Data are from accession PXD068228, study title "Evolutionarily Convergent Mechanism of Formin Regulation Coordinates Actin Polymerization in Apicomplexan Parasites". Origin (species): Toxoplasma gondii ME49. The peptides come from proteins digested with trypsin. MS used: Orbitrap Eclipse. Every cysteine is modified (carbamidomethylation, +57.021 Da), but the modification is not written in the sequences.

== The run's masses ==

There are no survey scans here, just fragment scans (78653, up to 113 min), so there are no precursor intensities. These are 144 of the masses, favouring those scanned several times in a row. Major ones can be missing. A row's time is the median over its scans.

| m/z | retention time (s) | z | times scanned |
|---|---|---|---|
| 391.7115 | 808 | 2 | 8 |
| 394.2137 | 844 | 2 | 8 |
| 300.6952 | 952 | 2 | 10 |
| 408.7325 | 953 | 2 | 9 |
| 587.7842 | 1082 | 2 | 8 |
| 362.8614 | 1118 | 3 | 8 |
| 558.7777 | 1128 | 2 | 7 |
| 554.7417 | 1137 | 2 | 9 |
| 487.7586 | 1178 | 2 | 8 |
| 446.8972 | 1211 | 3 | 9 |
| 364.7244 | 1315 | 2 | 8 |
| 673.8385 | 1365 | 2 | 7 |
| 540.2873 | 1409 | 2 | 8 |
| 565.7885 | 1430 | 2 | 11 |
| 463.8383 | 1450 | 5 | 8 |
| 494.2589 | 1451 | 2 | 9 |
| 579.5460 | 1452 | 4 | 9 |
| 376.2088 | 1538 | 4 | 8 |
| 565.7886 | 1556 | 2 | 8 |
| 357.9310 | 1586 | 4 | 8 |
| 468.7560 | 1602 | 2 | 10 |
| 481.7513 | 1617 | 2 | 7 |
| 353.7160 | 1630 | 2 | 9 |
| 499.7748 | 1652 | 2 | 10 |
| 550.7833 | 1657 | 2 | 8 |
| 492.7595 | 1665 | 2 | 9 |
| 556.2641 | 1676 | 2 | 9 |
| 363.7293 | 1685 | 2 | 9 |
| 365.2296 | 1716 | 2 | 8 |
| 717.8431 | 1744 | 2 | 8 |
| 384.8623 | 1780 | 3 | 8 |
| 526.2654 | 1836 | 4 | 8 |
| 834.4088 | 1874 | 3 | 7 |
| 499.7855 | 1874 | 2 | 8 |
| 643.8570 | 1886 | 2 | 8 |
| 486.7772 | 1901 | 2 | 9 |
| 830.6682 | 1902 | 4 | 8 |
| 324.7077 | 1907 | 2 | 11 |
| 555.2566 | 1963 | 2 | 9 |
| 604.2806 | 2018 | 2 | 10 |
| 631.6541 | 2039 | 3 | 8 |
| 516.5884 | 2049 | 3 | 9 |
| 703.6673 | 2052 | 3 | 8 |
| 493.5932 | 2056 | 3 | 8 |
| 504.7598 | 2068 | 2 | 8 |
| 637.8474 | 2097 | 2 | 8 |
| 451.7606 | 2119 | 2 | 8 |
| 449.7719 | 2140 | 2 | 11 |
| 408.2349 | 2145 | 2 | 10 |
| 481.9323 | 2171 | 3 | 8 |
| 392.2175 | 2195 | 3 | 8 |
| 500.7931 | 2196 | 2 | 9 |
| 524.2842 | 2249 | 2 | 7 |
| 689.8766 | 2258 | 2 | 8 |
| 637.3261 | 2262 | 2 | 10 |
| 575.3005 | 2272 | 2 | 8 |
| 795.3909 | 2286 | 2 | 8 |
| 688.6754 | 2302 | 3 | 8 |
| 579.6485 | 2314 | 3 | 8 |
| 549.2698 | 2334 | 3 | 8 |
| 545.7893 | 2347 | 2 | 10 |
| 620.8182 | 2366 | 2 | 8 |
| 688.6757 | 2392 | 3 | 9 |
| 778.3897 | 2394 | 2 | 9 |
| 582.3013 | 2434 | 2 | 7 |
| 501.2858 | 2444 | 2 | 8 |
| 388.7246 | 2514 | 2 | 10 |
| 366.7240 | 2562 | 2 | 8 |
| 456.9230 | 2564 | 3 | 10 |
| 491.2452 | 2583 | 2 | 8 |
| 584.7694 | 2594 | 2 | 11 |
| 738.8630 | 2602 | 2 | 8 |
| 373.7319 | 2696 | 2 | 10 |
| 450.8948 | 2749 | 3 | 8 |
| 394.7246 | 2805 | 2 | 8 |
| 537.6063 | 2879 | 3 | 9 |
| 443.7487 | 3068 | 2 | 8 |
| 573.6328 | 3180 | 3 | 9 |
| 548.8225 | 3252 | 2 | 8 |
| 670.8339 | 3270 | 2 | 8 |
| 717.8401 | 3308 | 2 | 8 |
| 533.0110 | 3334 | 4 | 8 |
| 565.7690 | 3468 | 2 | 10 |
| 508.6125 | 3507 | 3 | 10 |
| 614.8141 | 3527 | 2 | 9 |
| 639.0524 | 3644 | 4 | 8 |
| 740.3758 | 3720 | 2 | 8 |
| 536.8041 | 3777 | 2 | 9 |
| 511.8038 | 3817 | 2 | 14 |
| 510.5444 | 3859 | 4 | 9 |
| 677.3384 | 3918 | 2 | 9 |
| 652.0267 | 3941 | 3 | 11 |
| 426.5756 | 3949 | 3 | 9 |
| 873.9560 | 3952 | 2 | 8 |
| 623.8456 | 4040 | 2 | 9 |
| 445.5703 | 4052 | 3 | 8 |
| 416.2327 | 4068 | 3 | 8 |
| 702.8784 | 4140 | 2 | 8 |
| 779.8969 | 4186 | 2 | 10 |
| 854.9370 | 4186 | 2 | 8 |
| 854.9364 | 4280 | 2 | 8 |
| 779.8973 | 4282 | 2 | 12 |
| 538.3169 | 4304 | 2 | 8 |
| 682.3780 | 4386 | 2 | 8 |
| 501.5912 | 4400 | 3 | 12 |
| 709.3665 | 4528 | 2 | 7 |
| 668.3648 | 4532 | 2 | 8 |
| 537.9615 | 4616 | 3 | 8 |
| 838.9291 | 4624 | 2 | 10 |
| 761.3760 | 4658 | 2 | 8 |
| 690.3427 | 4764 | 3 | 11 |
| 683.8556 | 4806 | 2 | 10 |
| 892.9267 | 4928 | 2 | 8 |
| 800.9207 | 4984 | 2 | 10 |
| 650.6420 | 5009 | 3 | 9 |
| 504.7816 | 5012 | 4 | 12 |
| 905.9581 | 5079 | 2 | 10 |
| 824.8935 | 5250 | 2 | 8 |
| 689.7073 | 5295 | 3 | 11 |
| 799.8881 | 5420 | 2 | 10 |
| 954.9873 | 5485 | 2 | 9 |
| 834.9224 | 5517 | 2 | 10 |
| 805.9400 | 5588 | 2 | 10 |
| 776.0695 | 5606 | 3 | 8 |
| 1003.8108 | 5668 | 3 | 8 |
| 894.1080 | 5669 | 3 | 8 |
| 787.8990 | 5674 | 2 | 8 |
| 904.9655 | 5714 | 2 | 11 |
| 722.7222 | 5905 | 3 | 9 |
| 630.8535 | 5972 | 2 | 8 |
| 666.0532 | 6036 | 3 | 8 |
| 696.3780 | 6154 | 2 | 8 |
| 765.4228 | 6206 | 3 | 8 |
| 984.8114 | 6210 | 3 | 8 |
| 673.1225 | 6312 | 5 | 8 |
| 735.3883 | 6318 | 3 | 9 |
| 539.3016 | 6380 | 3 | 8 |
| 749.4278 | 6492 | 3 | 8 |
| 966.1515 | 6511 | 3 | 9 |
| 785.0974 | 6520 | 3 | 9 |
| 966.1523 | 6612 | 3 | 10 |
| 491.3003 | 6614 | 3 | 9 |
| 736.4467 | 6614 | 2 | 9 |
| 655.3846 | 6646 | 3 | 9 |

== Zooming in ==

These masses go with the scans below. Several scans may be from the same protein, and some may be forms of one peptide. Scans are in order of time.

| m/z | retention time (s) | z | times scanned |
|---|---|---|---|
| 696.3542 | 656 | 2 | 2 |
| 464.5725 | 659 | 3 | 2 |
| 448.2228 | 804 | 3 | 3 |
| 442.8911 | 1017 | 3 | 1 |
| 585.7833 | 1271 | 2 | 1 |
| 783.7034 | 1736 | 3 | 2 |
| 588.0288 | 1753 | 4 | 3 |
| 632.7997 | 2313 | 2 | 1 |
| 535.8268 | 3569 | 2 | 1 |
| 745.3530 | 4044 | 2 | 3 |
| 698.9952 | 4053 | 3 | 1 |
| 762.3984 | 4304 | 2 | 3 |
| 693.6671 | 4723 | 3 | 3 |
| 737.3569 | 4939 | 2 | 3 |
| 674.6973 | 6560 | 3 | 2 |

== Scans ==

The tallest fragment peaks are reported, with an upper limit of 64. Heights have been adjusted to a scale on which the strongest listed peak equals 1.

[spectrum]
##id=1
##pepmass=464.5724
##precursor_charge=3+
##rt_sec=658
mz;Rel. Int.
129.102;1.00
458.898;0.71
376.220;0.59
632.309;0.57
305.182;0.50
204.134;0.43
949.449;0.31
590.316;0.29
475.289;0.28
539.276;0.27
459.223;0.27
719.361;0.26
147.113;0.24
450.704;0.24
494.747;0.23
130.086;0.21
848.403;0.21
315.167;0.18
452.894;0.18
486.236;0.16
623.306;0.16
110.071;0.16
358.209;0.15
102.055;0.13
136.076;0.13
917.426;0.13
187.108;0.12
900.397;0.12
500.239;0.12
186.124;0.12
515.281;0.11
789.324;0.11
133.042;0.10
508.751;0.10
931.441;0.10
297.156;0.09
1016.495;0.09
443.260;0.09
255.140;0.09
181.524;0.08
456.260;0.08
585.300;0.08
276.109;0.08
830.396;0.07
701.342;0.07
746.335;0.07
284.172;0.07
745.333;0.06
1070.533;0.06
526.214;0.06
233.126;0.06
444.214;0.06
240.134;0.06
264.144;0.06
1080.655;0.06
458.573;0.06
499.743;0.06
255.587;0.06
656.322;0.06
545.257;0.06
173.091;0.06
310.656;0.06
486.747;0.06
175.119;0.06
Explained peaks:
mz,ion
147.113,y1
204.134,y2
305.182,y3
376.220,y4
475.289,y5
590.316,y6
719.361,y7
848.403,y8
949.449,y9
539.276,y10²⁺
632.309,y12²⁺
186.124,b2
315.167,b3
443.260,b4
917.426,b8
459.223,b8²⁺
1016.495,b9
508.751,b9²⁺
623.306,b12²⁺
129.102,y1-H2O
130.086,y1-NH3
187.108,y2-NH3
358.209,y4-H2O
701.342,y7-H2O
830.396,y8-H2O
931.441,y9-H2O
297.156,b3-H2O
264.144,b5-NH3²⁺
656.322,b6-NH3
900.397,b8-NH3
450.704,b8-NH3²⁺
499.743,b9-H2O²⁺
500.239,b9-NH3²⁺
458.573,p-H2O³⁺
458.898,p-NH3³⁺
173.091,int(AT)
102.055,imm E
Match: KGEKTEEDVATGK - 0.99

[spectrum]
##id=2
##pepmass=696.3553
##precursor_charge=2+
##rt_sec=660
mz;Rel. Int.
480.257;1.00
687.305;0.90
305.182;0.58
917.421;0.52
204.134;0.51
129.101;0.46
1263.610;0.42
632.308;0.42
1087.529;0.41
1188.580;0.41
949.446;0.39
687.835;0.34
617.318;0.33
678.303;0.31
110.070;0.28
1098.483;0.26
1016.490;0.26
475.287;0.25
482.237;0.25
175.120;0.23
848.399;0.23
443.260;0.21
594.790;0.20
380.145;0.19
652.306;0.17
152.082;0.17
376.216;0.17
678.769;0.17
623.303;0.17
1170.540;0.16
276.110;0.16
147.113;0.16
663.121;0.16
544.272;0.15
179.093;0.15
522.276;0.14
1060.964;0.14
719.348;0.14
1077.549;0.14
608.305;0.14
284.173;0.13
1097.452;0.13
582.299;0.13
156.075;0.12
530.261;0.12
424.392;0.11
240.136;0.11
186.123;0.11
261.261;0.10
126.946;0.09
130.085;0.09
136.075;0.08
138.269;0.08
The same neutral mass as scan 1, at another charge and at about the same time. The peaks in common include scan 1's y2, y3, y4, y5, y7, y8, y9 and y12²⁺.
Explained peaks:
mz,ion
147.113,y1
204.134,y2
305.182,y3
376.216,y4
475.287,y5
719.348,y7
848.399,y8
949.446,y9
1077.549,y10
1263.610,y12
632.308,y12²⁺
186.123,b2
443.260,b4
917.421,b8
1016.490,b9
1087.529,b10
544.272,b10²⁺
1188.580,b11
594.790,b11²⁺
623.303,b12²⁺
129.101,y1-H2O
130.085,y1-NH3
530.261,y10-H2O²⁺
687.835,p-NH3²⁺
Match: KGEKTEEDVATGK - 0.99

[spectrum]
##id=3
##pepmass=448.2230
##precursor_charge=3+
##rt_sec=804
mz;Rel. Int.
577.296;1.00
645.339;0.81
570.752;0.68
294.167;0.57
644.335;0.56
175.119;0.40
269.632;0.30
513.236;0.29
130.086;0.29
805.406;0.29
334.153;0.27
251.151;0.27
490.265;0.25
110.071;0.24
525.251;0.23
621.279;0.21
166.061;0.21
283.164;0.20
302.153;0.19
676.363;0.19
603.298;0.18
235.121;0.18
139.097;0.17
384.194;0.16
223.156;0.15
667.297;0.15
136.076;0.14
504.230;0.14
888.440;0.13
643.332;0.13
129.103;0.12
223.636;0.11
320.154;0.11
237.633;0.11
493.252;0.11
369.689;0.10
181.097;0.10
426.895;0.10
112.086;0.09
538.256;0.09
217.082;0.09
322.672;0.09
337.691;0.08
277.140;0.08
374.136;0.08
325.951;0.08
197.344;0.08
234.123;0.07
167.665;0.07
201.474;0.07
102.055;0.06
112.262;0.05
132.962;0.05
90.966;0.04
Explained peaks:
mz,ion
175.119,y1
490.265,y4
577.296,y5
676.363,y6
805.406,y7
525.251,y9²⁺
294.167,b2
538.256,b4
269.632,b4²⁺
667.297,b5
334.153,b5²⁺
888.440,y8-CH4SO
493.252,y9-CH4SO²⁺
277.140,b2-NH3
603.298,b5-CH4SO
374.136,int(PM[Oxidation]E)
102.055,imm E
110.071,imm H
112.086,imm R-NH3
Match: RHPM[Oxidation]EVSSLDR - 0.99

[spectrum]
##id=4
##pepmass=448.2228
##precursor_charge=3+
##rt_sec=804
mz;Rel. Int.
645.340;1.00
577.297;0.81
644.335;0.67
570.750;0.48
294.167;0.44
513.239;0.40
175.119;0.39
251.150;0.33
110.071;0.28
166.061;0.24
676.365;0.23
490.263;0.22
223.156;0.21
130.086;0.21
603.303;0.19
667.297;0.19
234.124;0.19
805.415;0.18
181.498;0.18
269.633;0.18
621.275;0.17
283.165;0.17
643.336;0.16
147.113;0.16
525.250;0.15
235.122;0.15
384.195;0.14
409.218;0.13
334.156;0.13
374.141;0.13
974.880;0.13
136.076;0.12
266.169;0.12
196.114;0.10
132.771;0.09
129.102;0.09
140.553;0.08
Same precursor as scan 3 and at about the same time. The peaks in common include that scan's b5, b5²⁺, y1, y4, y5, y6, y7 and y9²⁺.
Explained peaks:
mz,ion
175.119,y1
490.263,y4
577.297,y5
676.365,y6
805.415,y7
525.250,y9²⁺
294.167,b2
196.114,b3²⁺
269.633,b4²⁺
667.297,b5
334.156,b5²⁺
603.303,b5-CH4SO
266.169,a2
374.141,int(PM[Oxidation]E)
110.071,imm H
Match: RHPM[Oxidation]EVSSLDR - 0.99

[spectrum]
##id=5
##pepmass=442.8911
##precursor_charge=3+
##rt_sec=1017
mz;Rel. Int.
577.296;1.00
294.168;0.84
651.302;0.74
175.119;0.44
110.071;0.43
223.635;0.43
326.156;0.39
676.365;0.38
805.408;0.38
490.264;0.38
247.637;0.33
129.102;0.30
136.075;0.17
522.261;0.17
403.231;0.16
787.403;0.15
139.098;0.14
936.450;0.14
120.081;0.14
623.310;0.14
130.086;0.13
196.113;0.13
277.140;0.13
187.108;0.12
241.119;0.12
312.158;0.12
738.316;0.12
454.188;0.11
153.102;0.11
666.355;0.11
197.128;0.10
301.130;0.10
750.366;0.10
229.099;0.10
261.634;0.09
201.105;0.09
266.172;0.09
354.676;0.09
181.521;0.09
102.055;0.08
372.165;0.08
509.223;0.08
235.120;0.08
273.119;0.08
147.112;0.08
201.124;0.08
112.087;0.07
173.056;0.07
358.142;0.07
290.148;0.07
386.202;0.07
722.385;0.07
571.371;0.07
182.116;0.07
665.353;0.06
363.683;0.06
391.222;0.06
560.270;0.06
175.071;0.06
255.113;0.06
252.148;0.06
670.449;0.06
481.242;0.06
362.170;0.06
Against scan 4, the neutral mass is about 16.00 Da lighter. Shared peaks include that scan's b2, b3²⁺, y1, y4, y5, y6 and y7. Shifted by that mass, divided by the ion's charge: that scan's b4²⁺ to 261.634, b5 to 651.302, b5²⁺ to 326.156.
Explained peaks:
mz,ion
175.119,y1
290.148,y2
403.231,y3
490.264,y4
577.296,y5
676.365,y6
805.408,y7
936.450,y8
294.168,b2
391.222,b3
196.113,b3²⁺
522.261,b4
261.634,b4²⁺
651.302,b5
326.156,b5²⁺
750.366,b6
273.119,y2-NH3
386.202,y3-NH3
560.270,y5-NH3
787.403,y7-H2O
277.140,b2-NH3
187.108,b3-H2O²⁺
266.172,a2
623.310,a5
175.071,int(SS)
201.105,int(PM-CO)
201.124,int(SL)
229.099,int(PM)
235.120,int(HP)
358.142,int(PME)
102.055,imm E
110.071,imm H
112.087,imm R-NH3
Match: RHPMEVSSLDR - 0.99

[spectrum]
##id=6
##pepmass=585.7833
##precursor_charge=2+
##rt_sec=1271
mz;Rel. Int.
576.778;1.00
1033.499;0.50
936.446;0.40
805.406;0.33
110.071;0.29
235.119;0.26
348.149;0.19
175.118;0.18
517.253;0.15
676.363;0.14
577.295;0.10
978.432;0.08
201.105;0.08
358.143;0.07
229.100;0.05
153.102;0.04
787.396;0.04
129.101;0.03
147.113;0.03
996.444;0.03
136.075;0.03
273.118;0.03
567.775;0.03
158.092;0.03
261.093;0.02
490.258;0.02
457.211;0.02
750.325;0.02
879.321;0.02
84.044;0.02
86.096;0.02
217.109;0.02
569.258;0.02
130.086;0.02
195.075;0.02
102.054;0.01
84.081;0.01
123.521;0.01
Against scan 5, this peptide measures about 156.10 Da lighter. Shared peaks include that scan's y1, y4, y5, y6, y7 and y8. Moved by the same mass: that scan's b3 to 235.119 (b2 here).
Explained peaks:
mz,ion
175.118,y1
490.258,y4
577.295,y5
676.363,y6
805.406,y7
936.446,y8
1033.499,y9
517.253,y9²⁺
235.119,b2
996.444,b9
158.092,y1-NH3
273.118,y2-NH3
787.396,y7-H2O
217.109,b2-H2O
348.149,b3-H2O
750.325,b7-H2O
978.432,b9-H2O
576.778,p-H2O²⁺
201.105,int(PM-CO)
229.100,int(PM)
358.143,int(PME)
457.211,int(PMEV)
84.044,imm E-H2O
86.096,imm L/I
102.054,imm E
110.071,imm H
Match: HPMEVSSLDR - 0.99

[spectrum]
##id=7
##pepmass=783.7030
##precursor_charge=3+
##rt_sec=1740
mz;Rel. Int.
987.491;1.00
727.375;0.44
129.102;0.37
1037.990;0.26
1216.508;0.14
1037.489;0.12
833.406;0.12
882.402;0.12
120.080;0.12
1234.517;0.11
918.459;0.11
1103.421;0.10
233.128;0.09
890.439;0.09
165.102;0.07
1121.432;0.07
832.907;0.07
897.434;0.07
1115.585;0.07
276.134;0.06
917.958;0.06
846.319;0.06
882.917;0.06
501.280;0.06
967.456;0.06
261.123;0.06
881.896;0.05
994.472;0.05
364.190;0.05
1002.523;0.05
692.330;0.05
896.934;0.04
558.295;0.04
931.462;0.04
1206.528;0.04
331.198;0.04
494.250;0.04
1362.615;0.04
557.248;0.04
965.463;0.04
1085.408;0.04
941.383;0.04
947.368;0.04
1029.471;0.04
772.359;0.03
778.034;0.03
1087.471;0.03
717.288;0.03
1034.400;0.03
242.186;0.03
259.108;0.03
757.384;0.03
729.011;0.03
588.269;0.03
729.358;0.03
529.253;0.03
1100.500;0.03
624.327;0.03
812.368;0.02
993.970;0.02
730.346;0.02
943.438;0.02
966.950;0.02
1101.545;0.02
Explained peaks:
mz,ion
501.280,y4
727.375,y6
364.190,y6²⁺
890.439,y7
987.491,y8
494.250,y8²⁺
1115.585,y9
558.295,y9²⁺
896.934,y15²⁺
965.463,y16²⁺
993.970,y17²⁺
1037.489,y18²⁺
276.134,b2
557.248,b5
846.319,b7
947.368,b8
1034.400,b9
1121.432,b10
1234.517,b11
1362.615,b12
259.108,b2-NH3
1103.421,b10-H2O
1216.508,b11-H2O
529.253,a5
1206.528,a11
778.034,p-NH3³⁺
233.128,int(PY-CO)
242.186,int(LK)
261.123,int(PY)
588.269,int(PYPET)
120.080,imm F
897.434,y15²⁺ iso1
994.472,y17²⁺ iso1
1037.990,y18²⁺ iso1
Match: FQSGHCETSSLKPYPETQPR - 0.99

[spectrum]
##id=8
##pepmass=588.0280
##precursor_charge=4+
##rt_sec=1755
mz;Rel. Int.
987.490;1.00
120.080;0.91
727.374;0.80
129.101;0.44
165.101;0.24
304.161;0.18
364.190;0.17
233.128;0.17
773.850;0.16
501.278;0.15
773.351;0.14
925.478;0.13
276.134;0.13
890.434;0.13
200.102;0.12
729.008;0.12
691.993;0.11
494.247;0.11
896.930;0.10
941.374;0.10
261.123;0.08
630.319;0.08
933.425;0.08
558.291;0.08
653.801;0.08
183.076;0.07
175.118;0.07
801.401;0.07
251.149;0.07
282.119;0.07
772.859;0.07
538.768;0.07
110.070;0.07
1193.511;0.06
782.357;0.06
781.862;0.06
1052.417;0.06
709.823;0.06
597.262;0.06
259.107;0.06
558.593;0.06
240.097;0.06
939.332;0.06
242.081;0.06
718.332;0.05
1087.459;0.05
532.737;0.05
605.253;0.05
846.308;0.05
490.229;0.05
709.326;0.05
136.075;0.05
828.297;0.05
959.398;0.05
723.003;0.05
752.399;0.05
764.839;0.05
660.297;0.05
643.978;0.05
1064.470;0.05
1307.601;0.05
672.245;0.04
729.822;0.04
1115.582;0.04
Same neutral mass as scan 7, at another charge and at about the same time. Shared peaks include scan 7's y6, y6²⁺, y7, y8, y8²⁺, y9, y9²⁺ and y15²⁺.
Explained peaks:
mz,ion
175.118,y1
501.278,y4
630.319,y5
727.374,y6
364.190,y6²⁺
890.434,y7
987.490,y8
494.247,y8²⁺
1115.582,y9
558.291,y9²⁺
752.399,y13²⁺
896.930,y15²⁺
643.978,y16³⁺
691.993,y18³⁺
276.134,b2
846.308,b7
259.107,b2-NH3
233.128,int(PY-CO)
261.123,int(PY)
282.119,int(SGH)
110.070,imm H
120.080,imm F
136.075,imm Y
Match: FQSGHCETSSLKPYPETQPR - 0.99

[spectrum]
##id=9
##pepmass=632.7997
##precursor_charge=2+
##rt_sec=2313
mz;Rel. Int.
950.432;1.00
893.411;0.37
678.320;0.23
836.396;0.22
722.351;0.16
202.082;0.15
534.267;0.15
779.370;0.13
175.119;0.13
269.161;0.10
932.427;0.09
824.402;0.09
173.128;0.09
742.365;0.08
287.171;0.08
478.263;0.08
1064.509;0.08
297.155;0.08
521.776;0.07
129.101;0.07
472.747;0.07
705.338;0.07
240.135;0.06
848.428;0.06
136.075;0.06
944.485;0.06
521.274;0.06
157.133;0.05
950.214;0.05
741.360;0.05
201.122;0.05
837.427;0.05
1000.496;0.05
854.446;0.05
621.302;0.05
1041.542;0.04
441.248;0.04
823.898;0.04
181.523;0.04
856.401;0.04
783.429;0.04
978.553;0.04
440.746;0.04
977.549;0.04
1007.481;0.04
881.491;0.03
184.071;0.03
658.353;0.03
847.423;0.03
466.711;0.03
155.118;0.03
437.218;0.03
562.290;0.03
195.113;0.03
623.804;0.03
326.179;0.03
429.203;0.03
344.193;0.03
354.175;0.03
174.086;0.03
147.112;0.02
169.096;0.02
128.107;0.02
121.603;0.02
Explained peaks:
mz,ion
175.119,y1
437.218,y3
534.267,y4
621.302,y5
678.320,y6
779.370,y7
836.396,y8
893.411,y9
950.432,y10
202.082,b3
429.203,b6
932.427,y10-H2O
466.711,y10-H2O²⁺
184.071,b3-H2O
297.155,b4-H2O
354.175,b5-H2O
174.086,a3
623.804,p-H2O²⁺
173.128,int(SL-CO)
201.122,int(SL)
Match: GGSLGGGTGSPFDR - 0.99

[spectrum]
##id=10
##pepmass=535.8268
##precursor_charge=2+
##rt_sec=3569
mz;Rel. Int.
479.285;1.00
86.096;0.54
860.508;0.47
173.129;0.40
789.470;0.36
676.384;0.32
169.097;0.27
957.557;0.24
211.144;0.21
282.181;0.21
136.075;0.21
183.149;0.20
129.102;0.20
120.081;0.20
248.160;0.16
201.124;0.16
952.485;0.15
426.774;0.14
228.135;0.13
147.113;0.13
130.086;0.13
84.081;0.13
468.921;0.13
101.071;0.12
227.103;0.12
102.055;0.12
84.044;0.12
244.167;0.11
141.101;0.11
Explained peaks:
mz,ion
147.113,y1
248.160,y2
676.384,y6
789.470,y7
860.508,y8
957.557,y9
479.285,y9²⁺
211.144,b2
282.181,b3
129.102,y1-H2O
130.086,y1-NH3
183.149,a2
141.101,int(PA-CO)
169.097,int(PA)
173.129,int(TV-CO)
201.124,int(TV)
84.044,imm E-H2O
84.081,imm K-NH3
86.096,imm L/I
102.055,imm E
Match: IPALTVEVTK - 0.99

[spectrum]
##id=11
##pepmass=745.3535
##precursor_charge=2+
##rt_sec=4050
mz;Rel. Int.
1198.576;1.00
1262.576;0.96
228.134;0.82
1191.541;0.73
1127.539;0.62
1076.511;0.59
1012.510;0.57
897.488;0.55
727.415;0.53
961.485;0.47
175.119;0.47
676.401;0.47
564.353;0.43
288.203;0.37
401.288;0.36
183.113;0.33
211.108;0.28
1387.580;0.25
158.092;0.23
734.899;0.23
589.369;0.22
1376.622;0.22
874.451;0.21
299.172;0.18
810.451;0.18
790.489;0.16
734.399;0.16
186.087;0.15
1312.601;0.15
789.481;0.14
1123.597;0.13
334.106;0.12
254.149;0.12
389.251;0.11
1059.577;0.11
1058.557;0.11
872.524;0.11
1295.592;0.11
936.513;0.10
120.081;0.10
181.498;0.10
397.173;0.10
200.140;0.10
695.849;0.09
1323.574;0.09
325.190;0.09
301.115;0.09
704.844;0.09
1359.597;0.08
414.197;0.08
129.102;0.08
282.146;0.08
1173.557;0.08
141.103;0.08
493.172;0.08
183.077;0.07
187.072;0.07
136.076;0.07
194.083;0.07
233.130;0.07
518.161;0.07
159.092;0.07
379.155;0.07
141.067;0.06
Explained peaks:
mz,ion
175.119,y1
288.203,y2
401.288,y3
564.353,y4
727.415,y5
874.451,y6
961.485,y7
1076.511,y8
1191.541,y9
1262.576,y10
1376.622,y11
228.134,b2
299.172,b3
414.197,b4
158.092,y1-NH3
810.451,y6-CH4SO
897.488,y7-CH4SO
1012.510,y8-CH4SO
1127.539,y9-CH4SO
1198.576,y10-CH4SO
1359.597,y11-NH3
211.108,b2-NH3
282.146,b3-NH3
397.173,b4-NH3
200.140,a2
186.087,int(NA)
187.072,int(AD)
301.115,int(NAD)
136.076,imm Y
Match: LNADDSM[Oxidation]YYILR - 0.99

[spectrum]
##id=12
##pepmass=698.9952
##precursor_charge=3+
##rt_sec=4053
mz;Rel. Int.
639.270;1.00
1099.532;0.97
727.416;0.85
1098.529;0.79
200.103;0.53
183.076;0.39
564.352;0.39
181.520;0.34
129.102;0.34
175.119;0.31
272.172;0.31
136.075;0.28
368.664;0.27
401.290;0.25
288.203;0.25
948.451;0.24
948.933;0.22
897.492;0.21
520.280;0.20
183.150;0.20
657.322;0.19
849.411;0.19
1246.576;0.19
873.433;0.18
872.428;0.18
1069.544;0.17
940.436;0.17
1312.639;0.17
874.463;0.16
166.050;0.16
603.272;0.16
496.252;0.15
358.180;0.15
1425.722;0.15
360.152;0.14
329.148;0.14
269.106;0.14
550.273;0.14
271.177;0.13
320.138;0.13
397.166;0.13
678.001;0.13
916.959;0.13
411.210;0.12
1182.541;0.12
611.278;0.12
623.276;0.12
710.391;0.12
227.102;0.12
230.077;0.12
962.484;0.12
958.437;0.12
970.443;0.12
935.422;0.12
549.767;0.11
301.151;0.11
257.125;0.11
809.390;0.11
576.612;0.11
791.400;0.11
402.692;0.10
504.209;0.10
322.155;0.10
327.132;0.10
Compared with scan 11, this peptide measures about 605.27 Da heavier. The peaks in common include that scan's y1, y2, y3, y4, y5 and y6.
Explained peaks:
mz,ion
175.119,y1
288.203,y2
401.290,y3
564.352,y4
727.416,y5
874.463,y6
809.390,y13²⁺
948.451,y15²⁺
200.103,b2
611.278,b11²⁺
271.177,y2-NH3
710.391,y5-NH3
897.492,y7-CH4SO
623.276,y10-NH3²⁺
183.076,b2-NH3
520.280,int(YDKL)
136.075,imm Y
Match: AQYDKLNADDSM[Oxidation]YYILR - 0.90
Probably co-isolated: MHQQNPLM[Oxidation]PEYNVWYK/3 at m/z 698.66, with b2 269.106, b3 397.166, b5 639.270, b7 849.411, y6 872.428, y8 1098.529

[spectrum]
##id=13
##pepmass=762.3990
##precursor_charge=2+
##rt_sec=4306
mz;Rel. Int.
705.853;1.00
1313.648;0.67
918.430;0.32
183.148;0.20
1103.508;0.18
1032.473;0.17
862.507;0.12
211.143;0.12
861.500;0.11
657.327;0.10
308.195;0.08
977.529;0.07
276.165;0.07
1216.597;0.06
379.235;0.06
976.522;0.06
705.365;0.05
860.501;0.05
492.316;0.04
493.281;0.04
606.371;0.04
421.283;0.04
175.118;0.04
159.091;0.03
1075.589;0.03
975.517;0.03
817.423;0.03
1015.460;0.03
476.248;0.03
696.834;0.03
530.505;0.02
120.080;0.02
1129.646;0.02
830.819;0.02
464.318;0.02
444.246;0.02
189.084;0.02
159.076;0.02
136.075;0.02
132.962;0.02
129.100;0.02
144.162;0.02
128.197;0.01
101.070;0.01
Explained peaks:
mz,ion
175.118,y1
276.165,y2
918.430,y8
1032.473,y9
1103.508,y10
1216.597,y11
1313.648,y12
657.327,y12²⁺
705.853,y13²⁺
211.143,b2
308.195,b3
421.283,b4
492.316,b5
1015.460,y9-NH3
183.148,a2
379.235,int(PPLA)
120.080,imm F
Match: LPPLANPDGPFETR - 0.99

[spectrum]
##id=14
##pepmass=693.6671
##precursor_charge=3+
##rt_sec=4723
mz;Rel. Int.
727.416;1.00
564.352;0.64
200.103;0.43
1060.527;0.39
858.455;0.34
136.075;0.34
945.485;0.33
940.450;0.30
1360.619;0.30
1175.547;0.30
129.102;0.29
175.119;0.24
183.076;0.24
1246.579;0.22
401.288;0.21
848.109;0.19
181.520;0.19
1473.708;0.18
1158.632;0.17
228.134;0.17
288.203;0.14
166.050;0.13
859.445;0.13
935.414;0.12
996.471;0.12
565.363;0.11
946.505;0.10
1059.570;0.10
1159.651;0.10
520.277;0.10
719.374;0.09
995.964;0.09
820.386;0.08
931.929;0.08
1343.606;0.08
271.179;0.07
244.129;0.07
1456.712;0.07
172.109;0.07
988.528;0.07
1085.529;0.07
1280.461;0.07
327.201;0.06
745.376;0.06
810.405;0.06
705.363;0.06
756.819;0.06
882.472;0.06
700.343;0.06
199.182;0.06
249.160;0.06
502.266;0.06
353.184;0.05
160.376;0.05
Relative to scan 12, this peptide measures about 15.98 Da lighter. Recurring here: scan 12's b2, y1, y2, y3, y4 and y5. Shifted by that mass, divided by the ion's charge: scan 12's y15²⁺ to 940.450.
Explained peaks:
mz,ion
175.119,y1
288.203,y2
401.288,y3
564.352,y4
727.416,y5
858.455,y6
945.485,y7
1175.547,y9
1246.579,y10
1360.619,y11
1473.708,y12
940.450,y15²⁺
200.103,b2
719.374,b6
271.179,y2-NH3
1343.606,y11-NH3
931.929,y15-NH3²⁺
995.964,y16-NH3²⁺
183.076,b2-NH3
172.109,a2
228.134,int(LN)
244.129,int(DK)
520.277,int(YDKL)
136.075,imm Y
996.471,y16-NH3²⁺ iso1
Match: AQYDKLNADDSMYYILR - 0.99

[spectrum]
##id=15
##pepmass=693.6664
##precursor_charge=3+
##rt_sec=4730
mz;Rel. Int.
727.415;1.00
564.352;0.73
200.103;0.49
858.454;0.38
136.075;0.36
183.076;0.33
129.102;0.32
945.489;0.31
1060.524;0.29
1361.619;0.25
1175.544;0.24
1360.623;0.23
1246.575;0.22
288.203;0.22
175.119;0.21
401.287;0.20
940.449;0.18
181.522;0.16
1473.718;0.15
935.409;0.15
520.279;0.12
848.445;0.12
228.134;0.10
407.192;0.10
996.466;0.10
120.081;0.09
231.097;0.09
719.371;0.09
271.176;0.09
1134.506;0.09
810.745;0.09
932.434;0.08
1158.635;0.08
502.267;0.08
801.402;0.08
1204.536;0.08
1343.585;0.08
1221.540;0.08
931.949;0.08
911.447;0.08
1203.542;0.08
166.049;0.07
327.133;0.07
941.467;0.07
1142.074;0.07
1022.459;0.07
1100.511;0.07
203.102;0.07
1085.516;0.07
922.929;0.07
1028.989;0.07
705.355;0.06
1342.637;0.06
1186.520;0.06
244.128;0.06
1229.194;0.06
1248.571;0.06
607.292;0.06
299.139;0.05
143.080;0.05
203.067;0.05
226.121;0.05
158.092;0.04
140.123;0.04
The same precursor as scan 14 and at about the same time. Shared peaks include that scan's y5, y6, y7, y9, y10, y11, y12 and y15²⁺.
Explained peaks:
mz,ion
175.119,y1
288.203,y2
401.287,y3
564.352,y4
727.415,y5
858.454,y6
945.489,y7
1060.524,y8
1175.544,y9
1246.575,y10
1360.623,y11
1473.718,y12
801.402,y13²⁺
940.449,y15²⁺
200.103,b2
719.371,b6
1134.506,b10
1221.540,b11
158.092,y1-NH3
271.176,y2-NH3
1343.585,y11-NH3
183.076,b2-NH3
1203.542,b11-H2O
203.067,int(DS)
228.134,int(LN)
244.128,int(DK)
299.139,int(YY-CO)
327.133,int(YY)
407.192,int(YDK)
520.279,int(YDKL)
136.075,imm Y
1204.536,b11-H2O iso1
1361.619,y11 iso1
Match: AQYDKLNADDSMYYILR - 0.99

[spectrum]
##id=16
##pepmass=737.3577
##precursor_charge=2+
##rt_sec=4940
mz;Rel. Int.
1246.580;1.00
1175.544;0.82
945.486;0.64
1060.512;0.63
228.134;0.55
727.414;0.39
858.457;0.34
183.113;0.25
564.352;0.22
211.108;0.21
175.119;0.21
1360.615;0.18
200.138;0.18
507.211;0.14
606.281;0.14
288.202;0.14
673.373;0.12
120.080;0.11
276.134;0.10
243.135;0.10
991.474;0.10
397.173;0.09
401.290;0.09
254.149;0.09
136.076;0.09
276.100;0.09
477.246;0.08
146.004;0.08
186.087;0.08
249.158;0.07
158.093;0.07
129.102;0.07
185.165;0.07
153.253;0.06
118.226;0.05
Against scan 11, this peptide measures about 15.99 Da lighter. Shared peaks include that scan's b2, y1, y2, y3, y4 and y5. Shifted by that mass: that scan's y6 to 858.457, y7 to 945.486, y8 to 1060.512, y9 to 1175.544, y10 to 1246.580.
Explained peaks:
mz,ion
175.119,y1
288.202,y2
401.290,y3
564.352,y4
727.414,y5
858.457,y6
945.486,y7
1060.512,y8
1175.544,y9
1246.580,y10
1360.615,y11
228.134,b2
158.093,y1-NH3
211.108,b2-NH3
397.173,b4-NH3
200.138,a2
186.087,int(NA)
136.076,imm Y
Match: LNADDSMYYILR - 0.99

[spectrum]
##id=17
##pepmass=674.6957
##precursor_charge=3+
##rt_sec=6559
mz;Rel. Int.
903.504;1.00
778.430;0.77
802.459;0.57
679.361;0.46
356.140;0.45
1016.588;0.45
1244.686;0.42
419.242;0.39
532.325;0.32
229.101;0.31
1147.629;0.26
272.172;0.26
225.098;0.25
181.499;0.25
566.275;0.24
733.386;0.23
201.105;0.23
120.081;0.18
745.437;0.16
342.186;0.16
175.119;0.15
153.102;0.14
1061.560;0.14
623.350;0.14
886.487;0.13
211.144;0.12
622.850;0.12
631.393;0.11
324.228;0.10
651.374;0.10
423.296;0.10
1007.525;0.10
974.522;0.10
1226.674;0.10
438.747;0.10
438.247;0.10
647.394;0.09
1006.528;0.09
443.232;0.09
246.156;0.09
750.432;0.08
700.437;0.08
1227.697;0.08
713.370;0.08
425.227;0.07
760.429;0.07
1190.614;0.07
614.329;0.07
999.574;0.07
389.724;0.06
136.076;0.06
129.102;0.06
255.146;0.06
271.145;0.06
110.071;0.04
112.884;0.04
Explained peaks:
mz,ion
175.119,y1
903.504,y7
1147.629,y9
211.144,b2
886.487,y7-NH3
120.081,imm F
Match: LPPLANPDGPFETRDVKR - 0.30 or something else - 0.70
Probably co-isolated: SHMPLLVPMLTGNVLFPR/3 at m/z 674.70, with b2 225.098, y2 272.172, b3 356.140, y3 419.242, y4 532.325, b5 566.275, y5 631.393, b6 679.361, y6 745.437, b7 778.430, y7 802.459, b9 1006.528, y9 1016.588, y11 1244.686

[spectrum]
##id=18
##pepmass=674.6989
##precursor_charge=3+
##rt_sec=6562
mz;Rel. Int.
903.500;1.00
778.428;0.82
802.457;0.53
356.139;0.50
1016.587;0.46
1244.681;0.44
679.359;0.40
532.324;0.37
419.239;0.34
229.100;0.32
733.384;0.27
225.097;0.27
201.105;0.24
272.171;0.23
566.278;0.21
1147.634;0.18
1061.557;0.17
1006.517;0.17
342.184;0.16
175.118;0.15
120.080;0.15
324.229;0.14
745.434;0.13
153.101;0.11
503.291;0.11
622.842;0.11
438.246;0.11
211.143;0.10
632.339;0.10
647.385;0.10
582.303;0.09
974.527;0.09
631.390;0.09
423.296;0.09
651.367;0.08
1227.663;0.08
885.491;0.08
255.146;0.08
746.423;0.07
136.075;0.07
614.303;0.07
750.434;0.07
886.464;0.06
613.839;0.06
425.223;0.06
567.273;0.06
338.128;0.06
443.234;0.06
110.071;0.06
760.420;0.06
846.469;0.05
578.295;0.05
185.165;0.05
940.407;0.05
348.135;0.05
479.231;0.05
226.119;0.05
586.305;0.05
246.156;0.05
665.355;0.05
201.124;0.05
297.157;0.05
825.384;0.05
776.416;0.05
Explained peaks: none made
Match: unknown
Seems to contain ions of: SHMPLLVPMLTGNVLFPR/3 at m/z 674.70, with y1 175.118, b2 225.097, y2 272.171, b3 356.139, y3 419.239, y4 532.324, b5 566.278, y5 631.390, b6 679.359, y6 745.434, b7 778.428, y7 802.457, y8 903.500, b9 1006.517, y9 1016.587, y10 1147.634, y11 1244.681

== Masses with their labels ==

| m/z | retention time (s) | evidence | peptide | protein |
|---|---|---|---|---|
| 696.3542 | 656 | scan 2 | KGEKTEEDVATGK | Uncharacterized protein (S8FBH9) |
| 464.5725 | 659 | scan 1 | KGEKTEEDVATGK | Uncharacterized protein (S8FBH9) |
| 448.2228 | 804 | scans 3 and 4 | RHPM[Oxidation]EVSSLDR | Uncharacterized protein (S8FBH9) |
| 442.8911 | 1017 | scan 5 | RHPMEVSSLDR | Uncharacterized protein (S8FBH9) |
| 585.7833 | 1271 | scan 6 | HPMEVSSLDR | Uncharacterized protein (S8FBH9) |
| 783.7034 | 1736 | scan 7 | FQSGHCETSSLKPYPETQPR | Uncharacterized protein (S8FBH9) |
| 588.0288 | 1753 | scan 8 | FQSGHCETSSLKPYPETQPR | Uncharacterized protein (S8FBH9) |
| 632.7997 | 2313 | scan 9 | GGSLGGGTGSPFDR | Uncharacterized protein (S8GP32) |
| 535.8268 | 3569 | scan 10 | IPALTVEVTK | Uncharacterized protein (S8GP32) |
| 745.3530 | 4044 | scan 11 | LNADDSM[Oxidation]YYILR | Uncharacterized protein (S8FBH9) |
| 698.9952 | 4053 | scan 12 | AQYDKLNADDSM[Oxidation]YYILR | Uncharacterized protein (S8FBH9) |
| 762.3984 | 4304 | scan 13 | LPPLANPDGPFETR | Uncharacterized protein (S8FBH9) |
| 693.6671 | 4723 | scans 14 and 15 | AQYDKLNADDSMYYILR | Uncharacterized protein (S8FBH9) |
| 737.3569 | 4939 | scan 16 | LNADDSMYYILR | Uncharacterized protein (S8FBH9) |
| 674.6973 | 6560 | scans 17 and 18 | LPPLANPDGPFETRDVKR (only a guess) | Uncharacterized protein (S8FBH9), if the peptide is right |

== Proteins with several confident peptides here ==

- Scans 1, 2, 3, 4, 5, 6, 7, 8, 11, 12, 13, 14, 15 and 16: 7 peptides of Uncharacterized protein (TGME49_286600, S8FBH9). These scans cover residues 238-251, 255-265, 271-283, 292-311 and 317-333 of its 388 residues. Scan 17 may belong here too.
- Scans 9 and 10: 2 peptides of Uncharacterized protein (TGME49_201270, S8GP32). These scans cover residues 552-561 and 770-783 of its 964 residues.